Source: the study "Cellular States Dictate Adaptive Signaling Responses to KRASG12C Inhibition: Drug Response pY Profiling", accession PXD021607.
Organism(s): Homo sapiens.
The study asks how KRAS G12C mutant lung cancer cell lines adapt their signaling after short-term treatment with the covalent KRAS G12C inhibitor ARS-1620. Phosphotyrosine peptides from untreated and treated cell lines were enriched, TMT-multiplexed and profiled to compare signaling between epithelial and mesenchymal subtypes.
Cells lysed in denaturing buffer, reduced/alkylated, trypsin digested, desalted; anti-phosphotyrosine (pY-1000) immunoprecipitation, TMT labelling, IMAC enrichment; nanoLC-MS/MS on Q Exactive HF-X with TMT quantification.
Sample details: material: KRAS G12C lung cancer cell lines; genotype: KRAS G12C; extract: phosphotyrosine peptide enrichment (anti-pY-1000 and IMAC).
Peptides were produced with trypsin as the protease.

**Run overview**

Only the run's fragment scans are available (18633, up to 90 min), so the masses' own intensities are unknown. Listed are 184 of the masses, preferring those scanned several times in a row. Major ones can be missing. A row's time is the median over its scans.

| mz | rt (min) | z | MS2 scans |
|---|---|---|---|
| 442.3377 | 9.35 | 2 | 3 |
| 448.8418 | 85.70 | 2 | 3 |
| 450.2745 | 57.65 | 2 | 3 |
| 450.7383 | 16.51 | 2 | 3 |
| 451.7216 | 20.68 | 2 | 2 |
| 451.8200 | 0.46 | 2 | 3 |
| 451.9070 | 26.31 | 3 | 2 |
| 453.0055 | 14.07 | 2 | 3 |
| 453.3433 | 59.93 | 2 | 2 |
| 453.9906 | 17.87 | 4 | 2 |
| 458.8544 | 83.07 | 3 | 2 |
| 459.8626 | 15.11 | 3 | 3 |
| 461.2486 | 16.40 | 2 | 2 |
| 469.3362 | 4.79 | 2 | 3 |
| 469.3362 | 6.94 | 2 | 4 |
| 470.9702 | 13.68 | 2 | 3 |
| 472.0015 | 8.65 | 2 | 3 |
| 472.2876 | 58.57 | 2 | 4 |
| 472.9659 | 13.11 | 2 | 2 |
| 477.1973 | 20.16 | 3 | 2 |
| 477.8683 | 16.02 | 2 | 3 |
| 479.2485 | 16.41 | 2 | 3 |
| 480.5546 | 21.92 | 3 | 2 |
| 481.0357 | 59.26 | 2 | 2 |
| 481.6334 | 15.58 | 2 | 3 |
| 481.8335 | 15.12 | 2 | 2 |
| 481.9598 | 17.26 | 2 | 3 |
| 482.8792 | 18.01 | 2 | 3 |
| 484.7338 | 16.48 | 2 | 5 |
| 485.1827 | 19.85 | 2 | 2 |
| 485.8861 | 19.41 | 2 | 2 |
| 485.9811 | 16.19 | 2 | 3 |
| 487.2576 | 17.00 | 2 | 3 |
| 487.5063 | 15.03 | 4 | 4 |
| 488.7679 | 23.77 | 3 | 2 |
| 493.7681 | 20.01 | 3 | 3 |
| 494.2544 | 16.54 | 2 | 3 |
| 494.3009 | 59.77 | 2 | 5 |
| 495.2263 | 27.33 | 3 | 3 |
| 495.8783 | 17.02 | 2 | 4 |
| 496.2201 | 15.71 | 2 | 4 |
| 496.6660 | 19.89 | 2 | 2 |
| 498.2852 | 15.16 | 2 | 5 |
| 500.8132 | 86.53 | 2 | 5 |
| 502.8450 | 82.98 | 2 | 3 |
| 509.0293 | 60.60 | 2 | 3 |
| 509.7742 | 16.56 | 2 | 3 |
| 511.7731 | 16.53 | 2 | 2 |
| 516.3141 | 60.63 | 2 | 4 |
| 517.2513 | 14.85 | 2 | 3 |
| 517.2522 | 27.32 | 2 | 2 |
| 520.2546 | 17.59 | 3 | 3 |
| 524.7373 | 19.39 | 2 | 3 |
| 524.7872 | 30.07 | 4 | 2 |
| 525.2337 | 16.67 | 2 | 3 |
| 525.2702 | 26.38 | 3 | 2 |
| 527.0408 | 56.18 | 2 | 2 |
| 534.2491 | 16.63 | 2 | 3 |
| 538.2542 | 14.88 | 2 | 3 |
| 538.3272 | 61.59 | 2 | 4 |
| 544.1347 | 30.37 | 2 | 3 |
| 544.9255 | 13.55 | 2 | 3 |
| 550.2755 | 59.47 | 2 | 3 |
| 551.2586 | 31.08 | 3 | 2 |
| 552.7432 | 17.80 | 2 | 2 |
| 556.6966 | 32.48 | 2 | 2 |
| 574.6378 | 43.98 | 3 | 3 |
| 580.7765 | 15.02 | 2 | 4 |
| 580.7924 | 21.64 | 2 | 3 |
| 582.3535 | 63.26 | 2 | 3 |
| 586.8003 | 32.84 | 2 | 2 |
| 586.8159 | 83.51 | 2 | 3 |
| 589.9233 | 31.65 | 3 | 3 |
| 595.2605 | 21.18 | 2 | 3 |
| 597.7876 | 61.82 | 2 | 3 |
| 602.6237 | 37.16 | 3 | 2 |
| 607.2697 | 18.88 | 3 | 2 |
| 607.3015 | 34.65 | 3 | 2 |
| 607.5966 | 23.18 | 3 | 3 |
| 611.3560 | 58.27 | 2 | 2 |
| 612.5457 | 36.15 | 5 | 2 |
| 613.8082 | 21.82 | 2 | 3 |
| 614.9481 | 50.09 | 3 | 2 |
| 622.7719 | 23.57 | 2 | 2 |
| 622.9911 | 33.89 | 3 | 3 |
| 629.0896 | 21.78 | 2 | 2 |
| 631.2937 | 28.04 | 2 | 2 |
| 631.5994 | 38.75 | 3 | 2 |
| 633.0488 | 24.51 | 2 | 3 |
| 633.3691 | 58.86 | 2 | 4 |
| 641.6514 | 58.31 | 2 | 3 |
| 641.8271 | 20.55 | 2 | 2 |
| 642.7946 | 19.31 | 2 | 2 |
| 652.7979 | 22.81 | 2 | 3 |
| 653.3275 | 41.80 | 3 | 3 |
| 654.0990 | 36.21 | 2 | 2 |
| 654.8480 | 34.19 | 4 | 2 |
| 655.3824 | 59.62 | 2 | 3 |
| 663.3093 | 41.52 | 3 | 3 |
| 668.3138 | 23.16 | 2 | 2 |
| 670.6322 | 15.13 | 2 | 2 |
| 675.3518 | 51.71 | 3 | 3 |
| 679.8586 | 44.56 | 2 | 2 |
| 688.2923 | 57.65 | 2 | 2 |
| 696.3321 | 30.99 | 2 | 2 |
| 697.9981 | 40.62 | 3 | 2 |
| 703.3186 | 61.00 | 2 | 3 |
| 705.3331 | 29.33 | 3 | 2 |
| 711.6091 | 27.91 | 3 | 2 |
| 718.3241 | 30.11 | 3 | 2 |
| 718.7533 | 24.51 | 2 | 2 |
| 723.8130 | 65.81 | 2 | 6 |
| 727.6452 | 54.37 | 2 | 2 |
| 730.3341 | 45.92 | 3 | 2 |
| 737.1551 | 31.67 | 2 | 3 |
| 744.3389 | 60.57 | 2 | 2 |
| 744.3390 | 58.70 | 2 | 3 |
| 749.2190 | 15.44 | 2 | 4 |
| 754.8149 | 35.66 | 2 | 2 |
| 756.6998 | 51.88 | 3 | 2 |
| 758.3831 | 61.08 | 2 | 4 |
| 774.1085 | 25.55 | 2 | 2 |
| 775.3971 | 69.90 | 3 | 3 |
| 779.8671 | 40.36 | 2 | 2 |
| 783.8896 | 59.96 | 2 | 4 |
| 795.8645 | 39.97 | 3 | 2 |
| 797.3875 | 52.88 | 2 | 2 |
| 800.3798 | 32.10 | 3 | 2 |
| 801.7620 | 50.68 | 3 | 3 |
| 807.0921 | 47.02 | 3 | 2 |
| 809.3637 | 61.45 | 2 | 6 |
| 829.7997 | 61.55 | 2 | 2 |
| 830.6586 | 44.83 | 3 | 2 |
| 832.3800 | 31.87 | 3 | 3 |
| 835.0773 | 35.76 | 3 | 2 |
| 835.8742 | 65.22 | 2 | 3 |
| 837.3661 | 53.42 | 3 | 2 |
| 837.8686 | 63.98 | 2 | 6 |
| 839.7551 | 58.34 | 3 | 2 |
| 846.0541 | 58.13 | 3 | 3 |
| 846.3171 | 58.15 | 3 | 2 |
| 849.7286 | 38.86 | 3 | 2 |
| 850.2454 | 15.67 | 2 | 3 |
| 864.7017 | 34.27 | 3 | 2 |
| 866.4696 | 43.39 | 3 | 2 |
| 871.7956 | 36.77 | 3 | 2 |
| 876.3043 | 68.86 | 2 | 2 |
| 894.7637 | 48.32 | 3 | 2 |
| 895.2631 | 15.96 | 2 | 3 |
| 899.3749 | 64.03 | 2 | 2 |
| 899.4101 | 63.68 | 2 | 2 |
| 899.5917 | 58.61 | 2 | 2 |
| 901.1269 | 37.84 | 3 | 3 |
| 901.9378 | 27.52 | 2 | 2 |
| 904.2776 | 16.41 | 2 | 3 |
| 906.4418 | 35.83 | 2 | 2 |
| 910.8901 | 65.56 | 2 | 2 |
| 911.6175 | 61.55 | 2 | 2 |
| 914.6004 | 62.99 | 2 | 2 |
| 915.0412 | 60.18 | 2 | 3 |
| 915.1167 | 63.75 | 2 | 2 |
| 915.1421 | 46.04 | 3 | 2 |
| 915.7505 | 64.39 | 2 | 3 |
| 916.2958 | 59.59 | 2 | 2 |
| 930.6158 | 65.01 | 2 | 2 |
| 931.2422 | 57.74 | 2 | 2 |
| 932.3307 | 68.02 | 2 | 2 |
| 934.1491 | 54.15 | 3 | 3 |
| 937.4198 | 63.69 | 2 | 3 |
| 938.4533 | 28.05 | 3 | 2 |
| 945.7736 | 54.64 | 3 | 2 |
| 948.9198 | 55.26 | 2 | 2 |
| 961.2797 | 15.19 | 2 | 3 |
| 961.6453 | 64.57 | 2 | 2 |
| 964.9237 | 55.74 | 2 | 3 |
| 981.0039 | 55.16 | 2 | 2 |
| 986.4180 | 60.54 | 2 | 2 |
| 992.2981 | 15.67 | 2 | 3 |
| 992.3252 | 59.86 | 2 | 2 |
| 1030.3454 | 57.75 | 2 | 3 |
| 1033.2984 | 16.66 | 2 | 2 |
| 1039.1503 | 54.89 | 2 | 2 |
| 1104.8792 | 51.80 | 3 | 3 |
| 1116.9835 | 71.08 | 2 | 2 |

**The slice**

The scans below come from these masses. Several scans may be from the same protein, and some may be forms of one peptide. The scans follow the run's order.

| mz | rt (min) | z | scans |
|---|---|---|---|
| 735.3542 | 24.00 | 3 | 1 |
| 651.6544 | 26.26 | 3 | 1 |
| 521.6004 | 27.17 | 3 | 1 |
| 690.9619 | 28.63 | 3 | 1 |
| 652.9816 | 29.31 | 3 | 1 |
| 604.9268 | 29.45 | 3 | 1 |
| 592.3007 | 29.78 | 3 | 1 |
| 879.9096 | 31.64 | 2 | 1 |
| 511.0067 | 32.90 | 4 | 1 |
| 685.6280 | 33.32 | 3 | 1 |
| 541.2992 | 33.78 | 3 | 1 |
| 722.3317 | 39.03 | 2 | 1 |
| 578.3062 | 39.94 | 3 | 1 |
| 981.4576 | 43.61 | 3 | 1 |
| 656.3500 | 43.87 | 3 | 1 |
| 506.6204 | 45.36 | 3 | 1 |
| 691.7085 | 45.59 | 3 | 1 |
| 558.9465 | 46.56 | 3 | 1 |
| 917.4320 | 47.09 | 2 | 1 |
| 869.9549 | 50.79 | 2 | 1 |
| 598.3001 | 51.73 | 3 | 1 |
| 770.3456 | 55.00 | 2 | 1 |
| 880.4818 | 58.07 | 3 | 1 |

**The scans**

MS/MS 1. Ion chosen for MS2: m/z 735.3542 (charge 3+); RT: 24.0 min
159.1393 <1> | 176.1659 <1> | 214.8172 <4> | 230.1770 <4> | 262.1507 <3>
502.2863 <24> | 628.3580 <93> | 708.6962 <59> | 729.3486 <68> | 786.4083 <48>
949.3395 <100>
Rank 1: [TMT6plex]-GQSPPSK[TMT6plex]DGSGDY[Phospho]QSR
Probability: 0.90
Other candidates: nothing close
Source protein: Misshapen-like kinase 1 (MINK1, Q8N4C8)
Annotated peaks:
159.1393 <1> <unknown> | 176.1659 <1> <unknown> | 214.8172 <4> <unknown> | 230.1770 <4> <unknown> | 262.1507 <3> <y2+>
502.2863 <24> <b3+> | 628.3580 <93> <b8++> | 708.6962 <59> <unknown> | 729.3486 <68> <precursor-H2O+++> | 786.4083 <48> <b12++>
949.3395 <100> <y8+>

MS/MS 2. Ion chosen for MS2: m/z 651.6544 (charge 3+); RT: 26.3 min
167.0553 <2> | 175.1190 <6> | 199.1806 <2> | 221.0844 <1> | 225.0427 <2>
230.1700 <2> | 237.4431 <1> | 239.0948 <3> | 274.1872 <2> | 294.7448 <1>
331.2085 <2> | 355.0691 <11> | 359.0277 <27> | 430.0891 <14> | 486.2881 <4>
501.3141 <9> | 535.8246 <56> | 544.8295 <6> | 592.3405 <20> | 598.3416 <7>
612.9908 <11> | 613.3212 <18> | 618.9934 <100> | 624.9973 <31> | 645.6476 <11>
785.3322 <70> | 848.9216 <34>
Rank 1: [TMT6plex]-QQASK[TMT6plex]S[Phospho]PY[Phospho]NGVR
Probability: 0.98
Other candidates: nothing close
Source protein: Cyclin-L1 (CCNL1, Q9UK58)
Annotated peaks:
167.0553 <2> <unknown> | 175.1190 <6> <y1+> | 199.1806 <2> <unknown> | 221.0844 <1> <unknown> | 225.0427 <2> <unknown>
230.1700 <2> <whole tag> | 237.4431 <1> <unknown> | 239.0948 <3> <unknown> | 274.1872 <2> <y2+> | 294.7448 <1> <unknown>
331.2085 <2> <y3+> | 355.0691 <11> <unknown> | 359.0277 <27> <unknown> | 430.0891 <14> <unknown> | 486.2881 <4> <b2+>
501.3141 <9> <b5++> | 535.8246 <56> <b6-H3PO4++> | 544.8295 <6> <unknown> | 592.3405 <20> <unknown> | 598.3416 <7> <unknown>
612.9908 <11> <unknown> | 613.3212 <18> <unknown> | 618.9934 <100> <precursor-H3PO4+++> | 624.9973 <31> <unknown> | 645.6476 <11> <precursor-H2O+++>
785.3322 <70> <y6+> | 848.9216 <34> <unknown>

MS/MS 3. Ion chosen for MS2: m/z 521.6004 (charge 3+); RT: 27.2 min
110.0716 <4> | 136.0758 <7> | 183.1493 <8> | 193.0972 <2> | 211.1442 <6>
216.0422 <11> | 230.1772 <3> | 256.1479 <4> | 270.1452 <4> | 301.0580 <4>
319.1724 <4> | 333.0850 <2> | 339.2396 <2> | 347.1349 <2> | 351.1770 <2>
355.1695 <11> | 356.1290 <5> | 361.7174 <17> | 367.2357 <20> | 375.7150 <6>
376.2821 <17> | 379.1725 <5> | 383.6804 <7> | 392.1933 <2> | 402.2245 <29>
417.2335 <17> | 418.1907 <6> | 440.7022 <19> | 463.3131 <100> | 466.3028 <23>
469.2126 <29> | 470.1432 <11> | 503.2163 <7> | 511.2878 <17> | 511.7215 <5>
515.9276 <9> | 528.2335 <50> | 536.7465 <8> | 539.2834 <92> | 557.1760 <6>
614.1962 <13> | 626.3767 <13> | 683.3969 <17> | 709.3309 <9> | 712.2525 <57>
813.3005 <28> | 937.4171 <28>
Rank 1: [TMT6plex]-HVY[Phospho]GNGYSK[TMT6plex]
Probability: 0.99
Other candidates: nothing close
Source protein: Nectin-1 (NECTIN1, Q15223)
Annotated peaks:
110.0716 <4> <immonium H> | 136.0758 <7> <immonium Y> | 183.1493 <8> <unknown> | 193.0972 <2> <unknown> | 211.1442 <6> <unknown>
216.0422 <11> <immonium Y(ph)> | 230.1772 <3> <unknown> | 256.1479 <4> <unknown> | 270.1452 <4> <unknown> | 301.0580 <4> <internal-Y[Phospho]G>
319.1724 <4> <unknown> | 333.0850 <2> <unknown> | 339.2396 <2> <a1+> | 347.1349 <2> <unknown> | 351.1770 <2> <unknown>
355.1695 <11> <b3++> | 356.1290 <5> <unknown> | 361.7174 <17> <unknown> | 367.2357 <20> <b1+> | 375.7150 <6> <unknown>
376.2821 <17> <y1+> | 379.1725 <5> <unknown> | 383.6804 <7> <b4++> | 392.1933 <2> <unknown> | 402.2245 <29> <unknown>
417.2335 <17> <unknown> | 418.1907 <6> <unknown> | 440.7022 <19> <b5++> | 463.3131 <100> <y2+> | 466.3028 <23> <b2+>
469.2126 <29> <b6++> | 470.1432 <11> <unknown> | 503.2163 <7> <unknown> | 511.2878 <17> <unknown> | 511.7215 <5> <unknown>
515.9276 <9> <precursor-NH3+++> | 528.2335 <50> <unknown> | 536.7465 <8> <unknown> | 539.2834 <92> <unknown> | 557.1760 <6> <unknown>
614.1962 <13> <unknown> | 626.3767 <13> <y3+> | 683.3969 <17> <y4+> | 709.3309 <9> <b3+> | 712.2525 <57> <unknown>
813.3005 <28> <unknown> | 937.4171 <28> <b6+>

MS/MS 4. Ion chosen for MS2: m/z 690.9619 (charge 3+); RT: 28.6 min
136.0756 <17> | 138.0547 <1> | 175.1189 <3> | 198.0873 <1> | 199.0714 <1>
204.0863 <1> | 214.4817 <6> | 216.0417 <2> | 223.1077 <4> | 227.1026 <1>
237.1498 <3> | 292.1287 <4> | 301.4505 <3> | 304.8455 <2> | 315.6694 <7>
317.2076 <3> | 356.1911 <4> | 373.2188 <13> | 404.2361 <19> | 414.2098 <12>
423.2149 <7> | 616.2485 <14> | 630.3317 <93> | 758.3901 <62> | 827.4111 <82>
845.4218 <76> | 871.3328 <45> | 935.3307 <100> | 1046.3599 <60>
Rank 1: [TMT6plex]-SSPEQSYQGDM[Oxidation]Y[Phospho]PTR
Probability: 0.99
Other candidates: nothing close
Source protein: G-protein coupled receptor family C group 5 member C (GPRC5C, Q9NQ84)
Annotated peaks:
136.0756 <17> <immonium Y> | 138.0547 <1> <unknown> | 175.1189 <3> <y1+> | 198.0873 <1> <unknown> | 199.0714 <1> <unknown>
204.0863 <1> <unknown> | 214.4817 <6> <unknown> | 216.0417 <2> <immonium Y(ph)> | 223.1077 <4> <unknown> | 227.1026 <1> <internal-PE>
237.1498 <3> <unknown> | 292.1287 <4> <internal-YQ> | 301.4505 <3> <unknown> | 304.8455 <2> <unknown> | 315.6694 <7> <unknown>
317.2076 <3> <b1+> | 356.1911 <4> <y3-NH3+> | 373.2188 <13> <y3+> | 404.2361 <19> <b2+> | 414.2098 <12> <unknown>
423.2149 <7> <unknown> | 616.2485 <14> <y4+> | 630.3317 <93> <b4+> | 758.3901 <62> <b5+> | 827.4111 <82> <b6-H2O+>
845.4218 <76> <b6+> | 871.3328 <45> <y7-CH4SO+> | 935.3307 <100> <y7+> | 1046.3599 <60> <y8-NH3+>

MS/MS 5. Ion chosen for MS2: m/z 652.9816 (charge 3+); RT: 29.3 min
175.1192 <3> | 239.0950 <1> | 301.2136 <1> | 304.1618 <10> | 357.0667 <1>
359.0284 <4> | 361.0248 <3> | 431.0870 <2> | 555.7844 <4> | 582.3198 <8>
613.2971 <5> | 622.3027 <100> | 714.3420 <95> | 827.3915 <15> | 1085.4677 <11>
Rank 1: [TMT6plex]-AVVY[Phospho]RETDPSPEER
Probability: 0.60
Other candidates: nothing close
Source protein: Band 4.1-like protein 1 (EPB41L1, Q9H4G0), if the peptide is right
Annotated peaks:
175.1192 <3> <y1+> | 239.0950 <1> <unknown> | 301.2136 <1> <unknown> | 304.1618 <10> <y2+> | 357.0667 <1> <unknown>
359.0284 <4> <unknown> | 361.0248 <3> <unknown> | 431.0870 <2> <unknown> | 555.7844 <4> <b7-H2O++> | 582.3198 <8> <unknown>
613.2971 <5> <b8-H2O++> | 622.3027 <100> <b8++> | 714.3420 <95> <y6+> | 827.3915 <15> <b12++> | 1085.4677 <11> <unknown>

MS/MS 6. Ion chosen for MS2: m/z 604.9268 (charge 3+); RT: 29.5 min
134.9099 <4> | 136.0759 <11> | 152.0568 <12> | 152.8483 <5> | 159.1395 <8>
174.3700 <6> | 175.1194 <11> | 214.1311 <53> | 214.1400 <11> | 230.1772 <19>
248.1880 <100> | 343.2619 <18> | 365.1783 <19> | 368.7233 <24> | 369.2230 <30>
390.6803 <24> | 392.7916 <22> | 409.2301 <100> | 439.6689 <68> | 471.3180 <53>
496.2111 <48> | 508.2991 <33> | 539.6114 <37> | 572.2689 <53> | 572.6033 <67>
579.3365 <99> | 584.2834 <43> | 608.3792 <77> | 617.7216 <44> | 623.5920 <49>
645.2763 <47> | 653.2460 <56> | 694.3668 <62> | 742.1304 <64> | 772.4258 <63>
Rank 1: [TMT6plex]-GGHS[Phospho]DDLY[Phospho]AVPHR
Probability: 0.90
Other candidates: nothing close
Source protein: Centrosomal protein of 89 kDa (CEP89, Q96ST8)
Annotated peaks:
134.9099 <4> <unknown> | 136.0759 <11> <immonium Y> | 152.0568 <12> <unknown> | 152.8483 <5> <unknown> | 159.1395 <8> <unknown>
174.3700 <6> <unknown> | 175.1194 <11> <y1+> | 214.1311 <53> <unknown> | 214.1400 <11> <unknown> | 230.1772 <19> <unknown>
248.1880 <100> <unknown> | 343.2619 <18> <unknown> | 365.1783 <19> <unknown> | 368.7233 <24> <unknown> | 369.2230 <30> <unknown>
390.6803 <24> <b6-H3PO4++> | 392.7916 <22> <unknown> | 409.2301 <100> <y3+> | 439.6689 <68> <b6++> | 471.3180 <53> <unknown>
496.2111 <48> <b7++> | 508.2991 <33> <y4+> | 539.6114 <37> <unknown> | 572.2689 <53> <precursor-H3PO4+++> | 572.6033 <67> <precursor-H3PO4+++ isotope>
579.3365 <99> <y5+> | 584.2834 <43> <unknown> | 608.3792 <77> <unknown> | 617.7216 <44> <b8++> | 623.5920 <49> <unknown>
645.2763 <47> <unknown> | 653.2460 <56> <b9++> | 694.3668 <62> <unknown> | 742.1304 <64> <unknown> | 772.4258 <63> <unknown>

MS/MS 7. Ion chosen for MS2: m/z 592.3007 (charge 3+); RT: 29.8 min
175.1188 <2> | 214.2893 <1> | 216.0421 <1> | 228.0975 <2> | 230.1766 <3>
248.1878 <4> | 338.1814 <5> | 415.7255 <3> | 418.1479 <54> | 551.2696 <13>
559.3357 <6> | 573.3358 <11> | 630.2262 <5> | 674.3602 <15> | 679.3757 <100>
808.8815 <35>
Rank 1: [TMT6plex]-ISEDK[TMT6plex]NPDY[Phospho]R
Probability: 0.98
Other candidates: nothing close
Source protein: Junction plakoglobin (JUP, P14923)
Annotated peaks:
175.1188 <2> <y1+> | 214.2893 <1> <unknown> | 216.0421 <1> <immonium Y(ph)> | 228.0975 <2> <unknown> | 230.1766 <3> <unknown>
248.1878 <4> <unknown> | 338.1814 <5> <unknown> | 415.7255 <3> <unknown> | 418.1479 <54> <y2+> | 551.2696 <13> <y6++>
559.3357 <6> <b3+> | 573.3358 <11> <b6++> | 630.2262 <5> <y4+> | 674.3602 <15> <b4+> | 679.3757 <100> <b8++>
808.8815 <35> <unknown>

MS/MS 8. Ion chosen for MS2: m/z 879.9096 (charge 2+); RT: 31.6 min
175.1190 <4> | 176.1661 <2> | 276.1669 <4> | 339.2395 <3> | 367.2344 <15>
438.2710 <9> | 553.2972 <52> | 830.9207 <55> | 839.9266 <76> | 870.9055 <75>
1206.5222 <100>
Rank 1: [TMT6plex]-HADAEMTGY[Phospho]VVTR
Probability: 0.85
Other candidates: nothing close
Source protein: Mitogen-activated protein kinase 13 (MAPK13, O15264)
Annotated peaks:
175.1190 <4> <y1+> | 176.1661 <2> <unknown> | 276.1669 <4> <y2+> | 339.2395 <3> <a1+> | 367.2344 <15> <b1+>
438.2710 <9> <b2+> | 553.2972 <52> <b3+> | 830.9207 <55> <precursor-H3PO4++> | 839.9266 <76> <unknown> | 870.9055 <75> <precursor-H2O++>
1206.5222 <100> <y10+>

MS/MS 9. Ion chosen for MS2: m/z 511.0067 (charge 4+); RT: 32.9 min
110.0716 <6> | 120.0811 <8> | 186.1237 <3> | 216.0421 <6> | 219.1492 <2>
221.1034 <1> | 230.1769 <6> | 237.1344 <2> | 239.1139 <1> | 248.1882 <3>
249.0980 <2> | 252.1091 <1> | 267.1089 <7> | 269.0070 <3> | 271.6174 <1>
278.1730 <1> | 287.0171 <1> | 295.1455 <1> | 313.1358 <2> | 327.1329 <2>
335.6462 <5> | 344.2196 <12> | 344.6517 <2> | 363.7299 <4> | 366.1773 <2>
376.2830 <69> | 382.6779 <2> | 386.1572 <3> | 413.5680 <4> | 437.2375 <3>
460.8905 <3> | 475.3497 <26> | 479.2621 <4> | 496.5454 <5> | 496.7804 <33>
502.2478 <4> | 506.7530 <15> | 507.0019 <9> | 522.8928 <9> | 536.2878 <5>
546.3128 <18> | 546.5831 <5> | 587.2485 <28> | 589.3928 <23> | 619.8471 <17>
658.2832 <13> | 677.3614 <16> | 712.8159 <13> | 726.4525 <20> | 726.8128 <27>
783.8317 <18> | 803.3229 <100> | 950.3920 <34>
Rank 1: [TMT6plex]-NY[Phospho]TDFVHEHNVK[TMT6plex]
Probability: 0.99
Other candidates: nothing close
Source protein: Isoform 2 of Band 4.1-like protein 5 (EPB41L5, Q9HCM4-2)
Annotated peaks:
110.0716 <6> <immonium H> | 120.0811 <8> <immonium F> | 186.1237 <3> <unknown> | 216.0421 <6> <immonium Y(ph)> | 219.1492 <2> <unknown>
221.1034 <1> <unknown> | 230.1769 <6> <unknown> | 237.1344 <2> <internal-VH> | 239.1139 <1> <internal-HE-CO> | 248.1882 <3> <unknown>
249.0980 <2> <internal-HE-H2O> | 252.1091 <1> <internal-HN> | 267.1089 <7> <internal-HE> | 269.0070 <3> <unknown> | 271.6174 <1> <unknown>
278.1730 <1> <unknown> | 287.0171 <1> <unknown> | 295.1455 <1> <unknown> | 313.1358 <2> <unknown> | 327.1329 <2> <unknown>
335.6462 <5> <unknown> | 344.2196 <12> <b1+> | 344.6517 <2> <unknown> | 363.7299 <4> <y4++> | 366.1773 <2> <internal-VHE>
376.2830 <69> <y1+> | 382.6779 <2> <unknown> | 386.1572 <3> <unknown> | 413.5680 <4> <y8+++> | 437.2375 <3> <unknown>
460.8905 <3> <unknown> | 475.3497 <26> <y2+> | 479.2621 <4> <unknown> | 496.5454 <5> <unknown> | 496.7804 <33> <y6++>
502.2478 <4> <unknown> | 506.7530 <15> <precursor-NH3++++> | 507.0019 <9> <precursor-NH3++++ isotope> | 522.8928 <9> <b10+++> | 536.2878 <5> <unknown>
546.3128 <18> <y7++> | 546.5831 <5> <unknown> | 587.2485 <28> <b2+> | 589.3928 <23> <y3+> | 619.8471 <17> <y8++>
658.2832 <13> <b8++> | 677.3614 <16> <y9++> | 712.8159 <13> <unknown> | 726.4525 <20> <y4+> | 726.8128 <27> <b9++>
783.8317 <18> <b10++> | 803.3229 <100> <b4+> | 950.3920 <34> <b5+>

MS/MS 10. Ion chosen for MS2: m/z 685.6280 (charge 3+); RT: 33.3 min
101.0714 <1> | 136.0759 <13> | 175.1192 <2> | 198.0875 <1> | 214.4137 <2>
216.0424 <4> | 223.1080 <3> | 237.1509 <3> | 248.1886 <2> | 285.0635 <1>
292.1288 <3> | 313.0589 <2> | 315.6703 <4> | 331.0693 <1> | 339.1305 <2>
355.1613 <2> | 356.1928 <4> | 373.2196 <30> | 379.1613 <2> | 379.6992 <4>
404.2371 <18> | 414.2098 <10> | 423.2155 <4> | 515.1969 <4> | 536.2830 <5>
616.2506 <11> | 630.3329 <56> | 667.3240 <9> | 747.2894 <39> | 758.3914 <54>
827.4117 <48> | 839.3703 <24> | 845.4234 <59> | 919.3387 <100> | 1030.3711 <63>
Against scan 4, the neutral mass is about 16.00 Da lighter. Shared peaks include scan 4's b2+, b4+, b5+, b6+, y1+, y3+ and y4+. Moved by the same mass: scan 4's y7+ to 919.3387.
Rank 1: [TMT6plex]-SSPEQSYQGDMY[Phospho]PTR
Probability: 0.98
Other candidates: nothing close
Source protein: G-protein coupled receptor family C group 5 member C (GPRC5C, Q9NQ84)
Annotated peaks:
101.0714 <1> <immonium Q> | 136.0759 <13> <immonium Y> | 175.1192 <2> <y1+> | 198.0875 <1> <unknown> | 214.4137 <2> <unknown>
216.0424 <4> <immonium Y(ph)> | 223.1080 <3> <unknown> | 237.1509 <3> <unknown> | 248.1886 <2> <unknown> | 285.0635 <1> <unknown>
292.1288 <3> <internal-YQ> | 313.0589 <2> <unknown> | 315.6703 <4> <unknown> | 331.0693 <1> <unknown> | 339.1305 <2> <unknown>
355.1613 <2> <internal-PEQ> | 356.1928 <4> <y3-NH3+> | 373.2196 <30> <y3+> | 379.1613 <2> <internal-QSY> | 379.6992 <4> <unknown>
404.2371 <18> <b2+> | 414.2098 <10> <unknown> | 423.2155 <4> <unknown> | 515.1969 <4> <y8-H2O++> | 536.2830 <5> <unknown>
616.2506 <11> <y4+> | 630.3329 <56> <b4+> | 667.3240 <9> <unknown> | 747.2894 <39> <y5+> | 758.3914 <54> <b5+>
827.4117 <48> <b6-H2O+> | 839.3703 <24> <unknown> | 845.4234 <59> <b6+> | 919.3387 <100> <y7+> | 1030.3711 <63> <y8-NH3+>

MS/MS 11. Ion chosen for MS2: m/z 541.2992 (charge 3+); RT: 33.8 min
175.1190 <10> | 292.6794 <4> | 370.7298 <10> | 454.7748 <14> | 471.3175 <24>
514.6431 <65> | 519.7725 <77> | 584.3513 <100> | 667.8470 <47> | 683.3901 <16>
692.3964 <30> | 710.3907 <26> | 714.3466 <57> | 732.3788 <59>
Rank 1: [TMT6plex]-GLAY[Phospho]PARPAQLR
Probability: 0.99
Other candidates: nothing close
Source protein: LEM domain-containing protein 2 (LEMD2, Q8NC56)
Annotated peaks:
175.1190 <10> <y1+> | 292.6794 <4> <y5++> | 370.7298 <10> <y6++> | 454.7748 <14> <y8++> | 471.3175 <24> <b3+>
514.6431 <65> <unknown> | 519.7725 <77> <b7++> | 584.3513 <100> <y5+> | 667.8470 <47> <b10++> | 683.3901 <16> <unknown>
692.3964 <30> <unknown> | 710.3907 <26> <unknown> | 714.3466 <57> <b4+> | 732.3788 <59> <unknown>

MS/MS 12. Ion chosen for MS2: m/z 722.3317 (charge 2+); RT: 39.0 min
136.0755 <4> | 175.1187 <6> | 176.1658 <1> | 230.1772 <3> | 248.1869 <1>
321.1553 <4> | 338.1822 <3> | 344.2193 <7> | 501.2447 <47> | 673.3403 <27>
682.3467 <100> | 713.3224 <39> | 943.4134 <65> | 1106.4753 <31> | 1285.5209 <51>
Rank 1: [TMT6plex]-NLY[Phospho]AGDYYR
Probability: 0.99
Other candidates: nothing close
Source protein: Epithelial discoidin domain-containing receptor 1 (DDR1, Q08345)
Annotated peaks:
136.0755 <4> <immonium Y> | 175.1187 <6> <y1+> | 176.1658 <1> <unknown> | 230.1772 <3> <unknown> | 248.1869 <1> <unknown>
321.1553 <4> <y2-NH3+> | 338.1822 <3> <y2+> | 344.2193 <7> <unknown> | 501.2447 <47> <y3+> | 673.3403 <27> <precursor-H3PO4++>
682.3467 <100> <unknown> | 713.3224 <39> <precursor-H2O++> | 943.4134 <65> <b6+> | 1106.4753 <31> <b7+> | 1285.5209 <51> <unknown>

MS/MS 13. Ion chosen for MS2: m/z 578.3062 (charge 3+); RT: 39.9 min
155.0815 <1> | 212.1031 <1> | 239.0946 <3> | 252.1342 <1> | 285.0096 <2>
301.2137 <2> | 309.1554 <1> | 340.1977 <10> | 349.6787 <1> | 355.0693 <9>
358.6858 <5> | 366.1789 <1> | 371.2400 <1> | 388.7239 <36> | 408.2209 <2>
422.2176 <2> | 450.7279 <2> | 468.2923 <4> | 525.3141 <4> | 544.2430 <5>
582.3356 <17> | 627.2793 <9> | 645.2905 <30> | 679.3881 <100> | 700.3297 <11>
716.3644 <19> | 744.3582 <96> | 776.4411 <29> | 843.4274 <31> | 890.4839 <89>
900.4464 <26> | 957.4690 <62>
Rank 1: [TMT6plex]-AY[Phospho]TVVGGPPGGPPVR
Probability: 0.99
Other candidates: nothing close
Source protein: Putative segment polarity protein dishevelled homolog DVL1P1 (DVL1P1, P54792) (or a close relative)
Annotated peaks:
155.0815 <1> <internal-GP> | 212.1031 <1> <internal-GGP> | 239.0946 <3> <unknown> | 252.1342 <1> <internal-GPP> | 285.0096 <2> <unknown>
301.2137 <2> <unknown> | 309.1554 <1> <internal-GGPP> | 340.1977 <10> <y7++> | 349.6787 <1> <unknown> | 355.0693 <9> <unknown>
358.6858 <5> <unknown> | 366.1789 <1> <unknown> | 371.2400 <1> <y3+> | 388.7239 <36> <y8++> | 408.2209 <2> <unknown>
422.2176 <2> <unknown> | 450.7279 <2> <unknown> | 468.2923 <4> <y4+> | 525.3141 <4> <y5+> | 544.2430 <5> <unknown>
582.3356 <17> <y6+> | 627.2793 <9> <b3-H2O+> | 645.2905 <30> <b3+> | 679.3881 <100> <y7+> | 700.3297 <11> <unknown>
716.3644 <19> <unknown> | 744.3582 <96> <b4+> | 776.4411 <29> <y8+> | 843.4274 <31> <b5+> | 890.4839 <89> <y10+>
900.4464 <26> <b6+> | 957.4690 <62> <b7+>

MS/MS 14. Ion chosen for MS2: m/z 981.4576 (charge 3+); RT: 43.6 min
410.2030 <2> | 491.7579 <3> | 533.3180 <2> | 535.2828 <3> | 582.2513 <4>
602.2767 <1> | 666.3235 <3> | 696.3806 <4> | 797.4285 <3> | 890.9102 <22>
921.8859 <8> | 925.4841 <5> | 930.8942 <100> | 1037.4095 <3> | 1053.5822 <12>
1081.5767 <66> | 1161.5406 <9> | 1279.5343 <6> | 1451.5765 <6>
Rank 1: [TMT6plex]-TTTYTQGVPPSQGDLEY[Phospho]QMSTTAR with an M+1 precursor
Probability: 0.90
Other candidates: nothing close
Source protein: Junction plakoglobin (JUP, P14923)
Annotated peaks:
410.2030 <2> <internal-PPSQ> | 491.7579 <3> <unknown> | 533.3180 <2> <b3+> | 535.2828 <3> <y5+> | 582.2513 <4> <internal-PPSQGD>
602.2767 <1> <unknown> | 666.3235 <3> <y6+> | 696.3806 <4> <b4+> | 797.4285 <3> <b5+> | 890.9102 <22> <unknown>
921.8859 <8> <y16-H2O++> | 925.4841 <5> <b6+> | 930.8942 <100> <y16++> | 1037.4095 <3> <y8+> | 1053.5822 <12> <a8+>
1081.5767 <66> <b8+> | 1161.5406 <9> <unknown> | 1279.5343 <6> <y10+> | 1451.5765 <6> <y12+>

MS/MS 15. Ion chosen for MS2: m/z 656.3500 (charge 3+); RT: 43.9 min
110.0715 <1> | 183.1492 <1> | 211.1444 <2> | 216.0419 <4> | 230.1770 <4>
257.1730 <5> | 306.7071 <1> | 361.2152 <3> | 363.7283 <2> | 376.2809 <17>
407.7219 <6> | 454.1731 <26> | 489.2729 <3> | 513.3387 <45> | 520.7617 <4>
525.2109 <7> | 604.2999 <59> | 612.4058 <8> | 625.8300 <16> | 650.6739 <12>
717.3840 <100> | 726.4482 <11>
Rank 1: [TMT6plex]-MQDIPIY[Phospho]ANVHK[TMT6plex]
Probability: 0.99
Other candidates: nothing close
Source protein: Arf-GAP with Rho-GAP domain, ANK repeat and PH domain-containing protein 2 (ARAP2, Q8WZ64)
Annotated peaks:
110.0715 <1> <immonium H> | 183.1492 <1> <internal-IP-CO> | 211.1444 <2> <internal-IP> | 216.0419 <4> <immonium Y(ph)> | 230.1770 <4> <unknown>
257.1730 <5> <y2++> | 306.7071 <1> <y3++> | 361.2152 <3> <b1+> | 363.7283 <2> <y4++> | 376.2809 <17> <y1+>
407.7219 <6> <unknown> | 454.1731 <26> <internal-PIY[Phospho]> | 489.2729 <3> <b2+> | 513.3387 <45> <y2+> | 520.7617 <4> <y6++>
525.2109 <7> <internal-PIY[Phospho]A> | 604.2999 <59> <b3+> | 612.4058 <8> <y3+> | 625.8300 <16> <y8++> | 650.6739 <12> <precursor-NH3+++>
717.3840 <100> <b4+> | 726.4482 <11> <y4+>

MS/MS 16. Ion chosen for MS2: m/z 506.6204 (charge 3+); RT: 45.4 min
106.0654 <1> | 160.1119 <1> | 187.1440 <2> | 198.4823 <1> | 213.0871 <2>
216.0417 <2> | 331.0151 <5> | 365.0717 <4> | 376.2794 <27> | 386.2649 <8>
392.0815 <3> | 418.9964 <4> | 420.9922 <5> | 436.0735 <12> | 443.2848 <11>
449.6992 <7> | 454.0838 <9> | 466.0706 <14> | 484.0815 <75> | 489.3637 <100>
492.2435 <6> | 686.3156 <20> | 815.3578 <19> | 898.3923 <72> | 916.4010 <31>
Rank 1: [TMT6plex]-GVGY[Phospho]ETILK[TMT6plex]
Probability: 0.99
Other candidates: nothing close
Source protein: G-protein coupled receptor family C group 5 member C (GPRC5C, Q9NQ84)
Annotated peaks:
106.0654 <1> <unknown> | 160.1119 <1> <unknown> | 187.1440 <2> <unknown> | 198.4823 <1> <unknown> | 213.0871 <2> <unknown>
216.0417 <2> <immonium Y(ph)> | 331.0151 <5> <unknown> | 365.0717 <4> <unknown> | 376.2794 <27> <y1+> | 386.2649 <8> <b2+>
392.0815 <3> <unknown> | 418.9964 <4> <unknown> | 420.9922 <5> <unknown> | 436.0735 <12> <unknown> | 443.2848 <11> <b3+>
449.6992 <7> <unknown> | 454.0838 <9> <unknown> | 466.0706 <14> <unknown> | 484.0815 <75> <unknown> | 489.3637 <100> <y2+>
492.2435 <6> <unknown> | 686.3156 <20> <b4+> | 815.3578 <19> <b5+> | 898.3923 <72> <b6-H2O+> | 916.4010 <31> <b6+>

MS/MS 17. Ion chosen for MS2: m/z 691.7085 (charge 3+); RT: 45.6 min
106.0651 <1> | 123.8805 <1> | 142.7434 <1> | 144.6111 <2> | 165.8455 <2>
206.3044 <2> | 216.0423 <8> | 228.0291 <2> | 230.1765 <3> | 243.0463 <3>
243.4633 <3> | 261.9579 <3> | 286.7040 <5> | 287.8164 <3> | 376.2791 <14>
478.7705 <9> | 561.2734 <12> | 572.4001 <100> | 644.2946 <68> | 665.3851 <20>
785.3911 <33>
Rank 1: [TMT6plex]-ESDRVY[Phospho]LDLTPVK[TMT6plex]
Probability: 0.90
Other candidates: nothing close
Source protein: Actin filament-associated protein 1-like 2 (AFAP1L2, Q8N4X5)
Annotated peaks:
106.0651 <1> <unknown> | 123.8805 <1> <unknown> | 142.7434 <1> <unknown> | 144.6111 <2> <unknown> | 165.8455 <2> <unknown>
206.3044 <2> <unknown> | 216.0423 <8> <immonium Y(ph)> | 228.0291 <2> <unknown> | 230.1765 <3> <unknown> | 243.0463 <3> <unknown>
243.4633 <3> <unknown> | 261.9579 <3> <unknown> | 286.7040 <5> <y3++> | 287.8164 <3> <unknown> | 376.2791 <14> <y1+>
478.7705 <9> <unknown> | 561.2734 <12> <b3+> | 572.4001 <100> <y3+> | 644.2946 <68> <b8++> | 665.3851 <20> <unknown>
785.3911 <33> <unknown>

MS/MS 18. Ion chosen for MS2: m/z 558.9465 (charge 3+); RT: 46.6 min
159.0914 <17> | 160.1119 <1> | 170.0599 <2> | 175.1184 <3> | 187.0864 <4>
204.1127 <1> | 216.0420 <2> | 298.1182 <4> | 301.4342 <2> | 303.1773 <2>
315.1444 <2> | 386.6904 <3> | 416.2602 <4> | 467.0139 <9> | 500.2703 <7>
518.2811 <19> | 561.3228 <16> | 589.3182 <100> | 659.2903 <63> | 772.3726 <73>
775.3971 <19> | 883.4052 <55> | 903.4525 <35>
Rank 1: [TMT6plex]-SNSAWQIY[Phospho]LQR
Probability: 0.99
Other candidates: nothing close
Source protein: Misshapen-like kinase 1 (MINK1, Q8N4C8)
Annotated peaks:
159.0914 <17> <immonium W> | 160.1119 <1> <unknown> | 170.0599 <2> <unknown> | 175.1184 <3> <y1+> | 187.0864 <4> <unknown>
204.1127 <1> <unknown> | 216.0420 <2> <immonium Y(ph)> | 298.1182 <4> <unknown> | 301.4342 <2> <unknown> | 303.1773 <2> <y2+>
315.1444 <2> <internal-WQ> | 386.6904 <3> <y5++> | 416.2602 <4> <y3+> | 467.0139 <9> <unknown> | 500.2703 <7> <b3-H2O+>
518.2811 <19> <b3+> | 561.3228 <16> <a4+> | 589.3182 <100> <b4+> | 659.2903 <63> <y4+> | 772.3726 <73> <y5+>
775.3971 <19> <b5+> | 883.4052 <55> <y6-NH3+> | 903.4525 <35> <b6+>

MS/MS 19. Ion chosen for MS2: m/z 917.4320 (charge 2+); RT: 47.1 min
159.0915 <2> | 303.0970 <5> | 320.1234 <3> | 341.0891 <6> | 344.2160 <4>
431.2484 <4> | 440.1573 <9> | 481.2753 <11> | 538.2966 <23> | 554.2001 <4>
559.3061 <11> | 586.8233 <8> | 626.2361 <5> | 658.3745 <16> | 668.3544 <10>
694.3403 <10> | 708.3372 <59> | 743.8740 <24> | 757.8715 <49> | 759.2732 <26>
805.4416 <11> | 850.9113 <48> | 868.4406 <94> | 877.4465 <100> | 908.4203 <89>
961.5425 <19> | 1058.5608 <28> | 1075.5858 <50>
Rank 1: [TMT6plex]-NSQVFRNPY[Phospho]VWD
Probability: 0.99
Other candidates: nothing close
Source protein: G-protein coupled receptor family C group 5 member C (GPRC5C, Q9NQ84)
Annotated peaks:
159.0915 <2> <immonium W> | 303.0970 <5> <unknown> | 320.1234 <3> <y2+> | 341.0891 <6> <internal-PY[Phospho]> | 344.2160 <4> <b1+>
431.2484 <4> <b2+> | 440.1573 <9> <internal-PY[Phospho]V> | 481.2753 <11> <b6++> | 538.2966 <23> <b7++> | 554.2001 <4> <internal-NPY[Phospho]V>
559.3061 <11> <b3+> | 586.8233 <8> <b8++> | 626.2361 <5> <internal-PY[Phospho]VW> | 658.3745 <16> <b4+> | 668.3544 <10> <unknown>
694.3403 <10> <unknown> | 708.3372 <59> <b9++> | 743.8740 <24> <unknown> | 757.8715 <49> <b10++> | 759.2732 <26> <y5+>
805.4416 <11> <b5+> | 850.9113 <48> <b11++> | 868.4406 <94> <precursor-H3PO4++> | 877.4465 <100> <unknown> | 908.4203 <89> <precursor-H2O++>
961.5425 <19> <b6+> | 1058.5608 <28> <b7-NH3+> | 1075.5858 <50> <b7+>

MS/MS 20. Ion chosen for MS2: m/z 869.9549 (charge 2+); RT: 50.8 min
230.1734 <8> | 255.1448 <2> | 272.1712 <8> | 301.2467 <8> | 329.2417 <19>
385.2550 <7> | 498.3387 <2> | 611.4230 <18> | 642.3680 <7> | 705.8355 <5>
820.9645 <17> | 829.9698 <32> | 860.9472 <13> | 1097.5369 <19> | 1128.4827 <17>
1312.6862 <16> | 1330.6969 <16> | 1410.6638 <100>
Rank 1: [TMT6plex]-VPSEGAY[Phospho]DIILPR
Probability: 0.99
Other candidates: nothing close
Source protein: G-protein coupled receptor family C group 5 member C (GPRC5C, Q9NQ84)
Annotated peaks:
230.1734 <8> <unknown> | 255.1448 <2> <y2-NH3+> | 272.1712 <8> <y2+> | 301.2467 <8> <a1+> | 329.2417 <19> <b1+>
385.2550 <7> <y3+> | 498.3387 <2> <y4+> | 611.4230 <18> <y5+> | 642.3680 <7> <b4+> | 705.8355 <5> <y12++>
820.9645 <17> <precursor-H3PO4++> | 829.9698 <32> <unknown> | 860.9472 <13> <precursor-H2O++> | 1097.5369 <19> <y9+> | 1128.4827 <17> <b8+>
1312.6862 <16> <unknown> | 1330.6969 <16> <unknown> | 1410.6638 <100> <y12+>

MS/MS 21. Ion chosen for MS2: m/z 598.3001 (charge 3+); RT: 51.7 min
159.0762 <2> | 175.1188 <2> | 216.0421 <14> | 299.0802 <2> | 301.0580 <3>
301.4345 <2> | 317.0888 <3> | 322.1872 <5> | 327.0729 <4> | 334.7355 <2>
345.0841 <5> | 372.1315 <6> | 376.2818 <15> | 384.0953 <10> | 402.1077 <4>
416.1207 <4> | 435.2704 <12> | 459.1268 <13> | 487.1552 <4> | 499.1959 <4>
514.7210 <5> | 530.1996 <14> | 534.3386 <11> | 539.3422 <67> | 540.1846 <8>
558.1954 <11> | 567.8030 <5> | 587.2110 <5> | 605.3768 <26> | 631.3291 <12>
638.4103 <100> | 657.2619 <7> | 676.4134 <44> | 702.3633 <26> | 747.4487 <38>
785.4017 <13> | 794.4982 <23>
Rank 1: [TMT6plex]-NEGTAT[Phospho]YAAAVLFR
Probability: 0.60
Other candidates: [TMT6plex]-NEGTATY[Phospho]AAAVLFR (prob. 0.40)
The doubt is over which residue is modified.
Source protein: Junction plakoglobin (JUP, P14923)
Annotated peaks under the best match:
159.0762 <2> <unknown> | 175.1188 <2> <y1+> | 216.0421 <14> <unknown> | 299.0802 <2> <unknown> | 301.0580 <3> <unknown>
301.4345 <2> <unknown> | 317.0888 <3> <unknown> | 322.1872 <5> <y2+> | 327.0729 <4> <unknown> | 334.7355 <2> <unknown>
345.0841 <5> <unknown> | 372.1315 <6> <unknown> | 376.2818 <15> <unknown> | 384.0953 <10> <unknown> | 402.1077 <4> <unknown>
416.1207 <4> <internal-AT[Phospho]Y> | 435.2704 <12> <y3+> | 459.1268 <13> <unknown> | 487.1552 <4> <internal-AT[Phospho]YA> | 499.1959 <4> <unknown>
514.7210 <5> <unknown> | 530.1996 <14> <unknown> | 534.3386 <11> <y4+> | 539.3422 <67> <unknown> | 540.1846 <8> <unknown>
558.1954 <11> <unknown> | 567.8030 <5> <unknown> | 587.2110 <5> <unknown> | 605.3768 <26> <y5+> | 631.3291 <12> <b4+>
638.4103 <100> <unknown> | 657.2619 <7> <unknown> | 676.4134 <44> <y6+> | 702.3633 <26> <b5+> | 747.4487 <38> <y7+>
785.4017 <13> <b6-H3PO4+> | 794.4982 <23> <unknown>

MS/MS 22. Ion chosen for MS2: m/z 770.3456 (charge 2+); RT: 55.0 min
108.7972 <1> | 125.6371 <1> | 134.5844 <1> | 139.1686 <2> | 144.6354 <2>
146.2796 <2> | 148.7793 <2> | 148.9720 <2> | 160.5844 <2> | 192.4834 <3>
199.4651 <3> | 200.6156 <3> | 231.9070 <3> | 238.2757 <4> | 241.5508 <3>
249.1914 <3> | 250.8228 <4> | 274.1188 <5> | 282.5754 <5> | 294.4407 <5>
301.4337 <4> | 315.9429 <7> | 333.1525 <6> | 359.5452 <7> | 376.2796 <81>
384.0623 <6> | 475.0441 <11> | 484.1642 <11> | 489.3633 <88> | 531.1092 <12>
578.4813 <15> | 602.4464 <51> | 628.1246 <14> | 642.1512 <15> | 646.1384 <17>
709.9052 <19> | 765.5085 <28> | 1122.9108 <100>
Rank 1: [Acetyl]-SDGDY[Phospho]DYLIK[TMT6plex]
Probability: 0.85
Other candidates: nothing close
Source protein: Ras-related protein Rab-27A (RAB27A, P51159)
Annotated peaks:
108.7972 <1> <unknown> | 125.6371 <1> <unknown> | 134.5844 <1> <unknown> | 139.1686 <2> <unknown> | 144.6354 <2> <unknown>
146.2796 <2> <unknown> | 148.7793 <2> <unknown> | 148.9720 <2> <unknown> | 160.5844 <2> <unknown> | 192.4834 <3> <unknown>
199.4651 <3> <unknown> | 200.6156 <3> <unknown> | 231.9070 <3> <unknown> | 238.2757 <4> <unknown> | 241.5508 <3> <unknown>
249.1914 <3> <unknown> | 250.8228 <4> <unknown> | 274.1188 <5> <unknown> | 282.5754 <5> <unknown> | 294.4407 <5> <unknown>
301.4337 <4> <unknown> | 315.9429 <7> <unknown> | 333.1525 <6> <unknown> | 359.5452 <7> <unknown> | 376.2796 <81> <y1+>
384.0623 <6> <unknown> | 475.0441 <11> <unknown> | 484.1642 <11> <unknown> | 489.3633 <88> <y2+> | 531.1092 <12> <internal-DGDY[Phospho]>
578.4813 <15> <unknown> | 602.4464 <51> <y3+> | 628.1246 <14> <unknown> | 642.1512 <15> <b5-H2O+> | 646.1384 <17> <unknown>
709.9052 <19> <unknown> | 765.5085 <28> <y4+> | 1122.9108 <100> <unknown>

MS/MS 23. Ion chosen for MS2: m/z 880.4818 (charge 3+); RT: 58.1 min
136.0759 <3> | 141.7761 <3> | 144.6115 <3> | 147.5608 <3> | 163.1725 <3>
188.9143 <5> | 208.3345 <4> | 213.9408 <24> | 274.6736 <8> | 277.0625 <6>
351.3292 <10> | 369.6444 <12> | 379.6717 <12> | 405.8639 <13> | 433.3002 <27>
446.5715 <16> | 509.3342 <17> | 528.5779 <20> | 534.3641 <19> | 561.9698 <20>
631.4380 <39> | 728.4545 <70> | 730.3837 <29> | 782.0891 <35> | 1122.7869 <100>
Rank 1: [TMT6plex]-NAISLPQLNQAAY[Phospho]DSLVVGK[TMT6plex]
Probability: 0.55
Other candidates: [TMT6plex]-NAISLPQLNQAAYDS[Phospho]LVVGK[TMT6plex] (prob. 0.05)
The doubt is over which residue is modified.
Source protein: Cdc42 effector protein 1 (CDC42EP1, Q00587), if the peptide is right
Annotated peaks under the best match:
136.0759 <3> <immonium Y> | 141.7761 <3> <unknown> | 144.6115 <3> <unknown> | 147.5608 <3> <unknown> | 163.1725 <3> <unknown>
188.9143 <5> <unknown> | 208.3345 <4> <unknown> | 213.9408 <24> <unknown> | 274.6736 <8> <unknown> | 277.0625 <6> <unknown>
351.3292 <10> <unknown> | 369.6444 <12> <unknown> | 379.6717 <12> <unknown> | 405.8639 <13> <unknown> | 433.3002 <27> <y2+>
446.5715 <16> <unknown> | 509.3342 <17> <unknown> | 528.5779 <20> <unknown> | 534.3641 <19> <unknown> | 561.9698 <20> <unknown>
631.4380 <39> <y4+> | 728.4545 <70> <b5+> | 730.3837 <29> <y11++> | 782.0891 <35> <unknown> | 1122.7869 <100> <unknown>

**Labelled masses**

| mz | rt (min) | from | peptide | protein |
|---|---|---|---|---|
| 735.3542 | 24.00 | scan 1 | [TMT6plex]-GQSPPSK[TMT6plex]DGSGDY[Phospho]QSR | MINK1 |
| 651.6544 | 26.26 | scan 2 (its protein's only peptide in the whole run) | [TMT6plex]-QQASK[TMT6plex]S[Phospho]PY[Phospho]NGVR | CCNL1 (rests on one peptide) |
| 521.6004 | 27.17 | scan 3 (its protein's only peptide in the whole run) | [TMT6plex]-HVY[Phospho]GNGYSK[TMT6plex] | NECTIN1 (rests on one peptide) |
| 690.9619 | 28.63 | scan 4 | [TMT6plex]-SSPEQSYQGDM[Oxidation]Y[Phospho]PTR | GPRC5C |
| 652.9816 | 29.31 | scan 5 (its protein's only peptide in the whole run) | [TMT6plex]-AVVY[Phospho]RETDPSPEER (uncertain) | EPB41L1, if the peptide is right (rests on one peptide) |
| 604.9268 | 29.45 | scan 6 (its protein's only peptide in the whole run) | [TMT6plex]-GGHS[Phospho]DDLY[Phospho]AVPHR | CEP89 (rests on one peptide) |
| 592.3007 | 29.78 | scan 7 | [TMT6plex]-ISEDK[TMT6plex]NPDY[Phospho]R | JUP |
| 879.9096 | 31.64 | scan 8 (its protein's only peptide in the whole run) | [TMT6plex]-HADAEMTGY[Phospho]VVTR | MAPK13 (rests on one peptide) |
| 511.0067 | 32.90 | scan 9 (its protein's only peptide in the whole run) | [TMT6plex]-NY[Phospho]TDFVHEHNVK[TMT6plex] | EPB41L5 (rests on one peptide) |
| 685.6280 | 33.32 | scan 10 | [TMT6plex]-SSPEQSYQGDMY[Phospho]PTR | GPRC5C |
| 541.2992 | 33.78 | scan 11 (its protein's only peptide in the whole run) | [TMT6plex]-GLAY[Phospho]PARPAQLR | LEMD2 (rests on one peptide) |
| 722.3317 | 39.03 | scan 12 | [TMT6plex]-NLY[Phospho]AGDYYR | DDR1 |
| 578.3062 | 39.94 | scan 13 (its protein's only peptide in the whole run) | [TMT6plex]-AY[Phospho]TVVGGPPGGPPVR | DVL1P1 (or a close relative) (rests on one peptide) |
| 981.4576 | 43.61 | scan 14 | [TMT6plex]-TTTYTQGVPPSQGDLEY[Phospho]QMSTTAR with an M+1 precursor | JUP |
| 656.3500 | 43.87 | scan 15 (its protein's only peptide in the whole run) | [TMT6plex]-MQDIPIY[Phospho]ANVHK[TMT6plex] | ARAP2 (rests on one peptide) |
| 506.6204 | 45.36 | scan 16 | [TMT6plex]-GVGY[Phospho]ETILK[TMT6plex] | GPRC5C |
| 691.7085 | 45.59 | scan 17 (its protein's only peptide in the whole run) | [TMT6plex]-ESDRVY[Phospho]LDLTPVK[TMT6plex] | AFAP1L2 (rests on one peptide) |
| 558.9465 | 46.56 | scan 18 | [TMT6plex]-SNSAWQIY[Phospho]LQR | MINK1 |
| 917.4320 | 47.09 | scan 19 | [TMT6plex]-NSQVFRNPY[Phospho]VWD | GPRC5C |
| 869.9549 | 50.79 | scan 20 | [TMT6plex]-VPSEGAY[Phospho]DIILPR | GPRC5C |
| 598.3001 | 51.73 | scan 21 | [TMT6plex]-NEGTAT[Phospho]YAAAVLFR (site uncertain) | JUP |
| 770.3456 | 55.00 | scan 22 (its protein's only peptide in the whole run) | [Acetyl]-SDGDY[Phospho]DYLIK[TMT6plex] | RAB27A (rests on one peptide) |
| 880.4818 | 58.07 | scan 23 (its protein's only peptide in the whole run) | [TMT6plex]-NAISLPQLNQAAY[Phospho]DSLVVGK[TMT6plex] (uncertain) | CDC42EP1, if the peptide is right (rests on one peptide) |

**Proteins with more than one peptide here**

- Scans 1 and 18: 2 peptides of Misshapen-like kinase 1 (MINK1, Q8N4C8). These scans cover residues 699-709 and 925-940 of its 1332 residues.
- Scans 4, 10, 16, 19 and 20: 4 peptides of G-protein coupled receptor family C group 5 member C (GPRC5C, Q9NQ84). These scans cover residues 306-329, 381-393 and 430-441 of its 441 residues.
- Scans 7, 14 and 21: 3 peptides of Junction plakoglobin (JUP, P14923). These scans cover residues 58-81 and 638-661 of its 745 residues.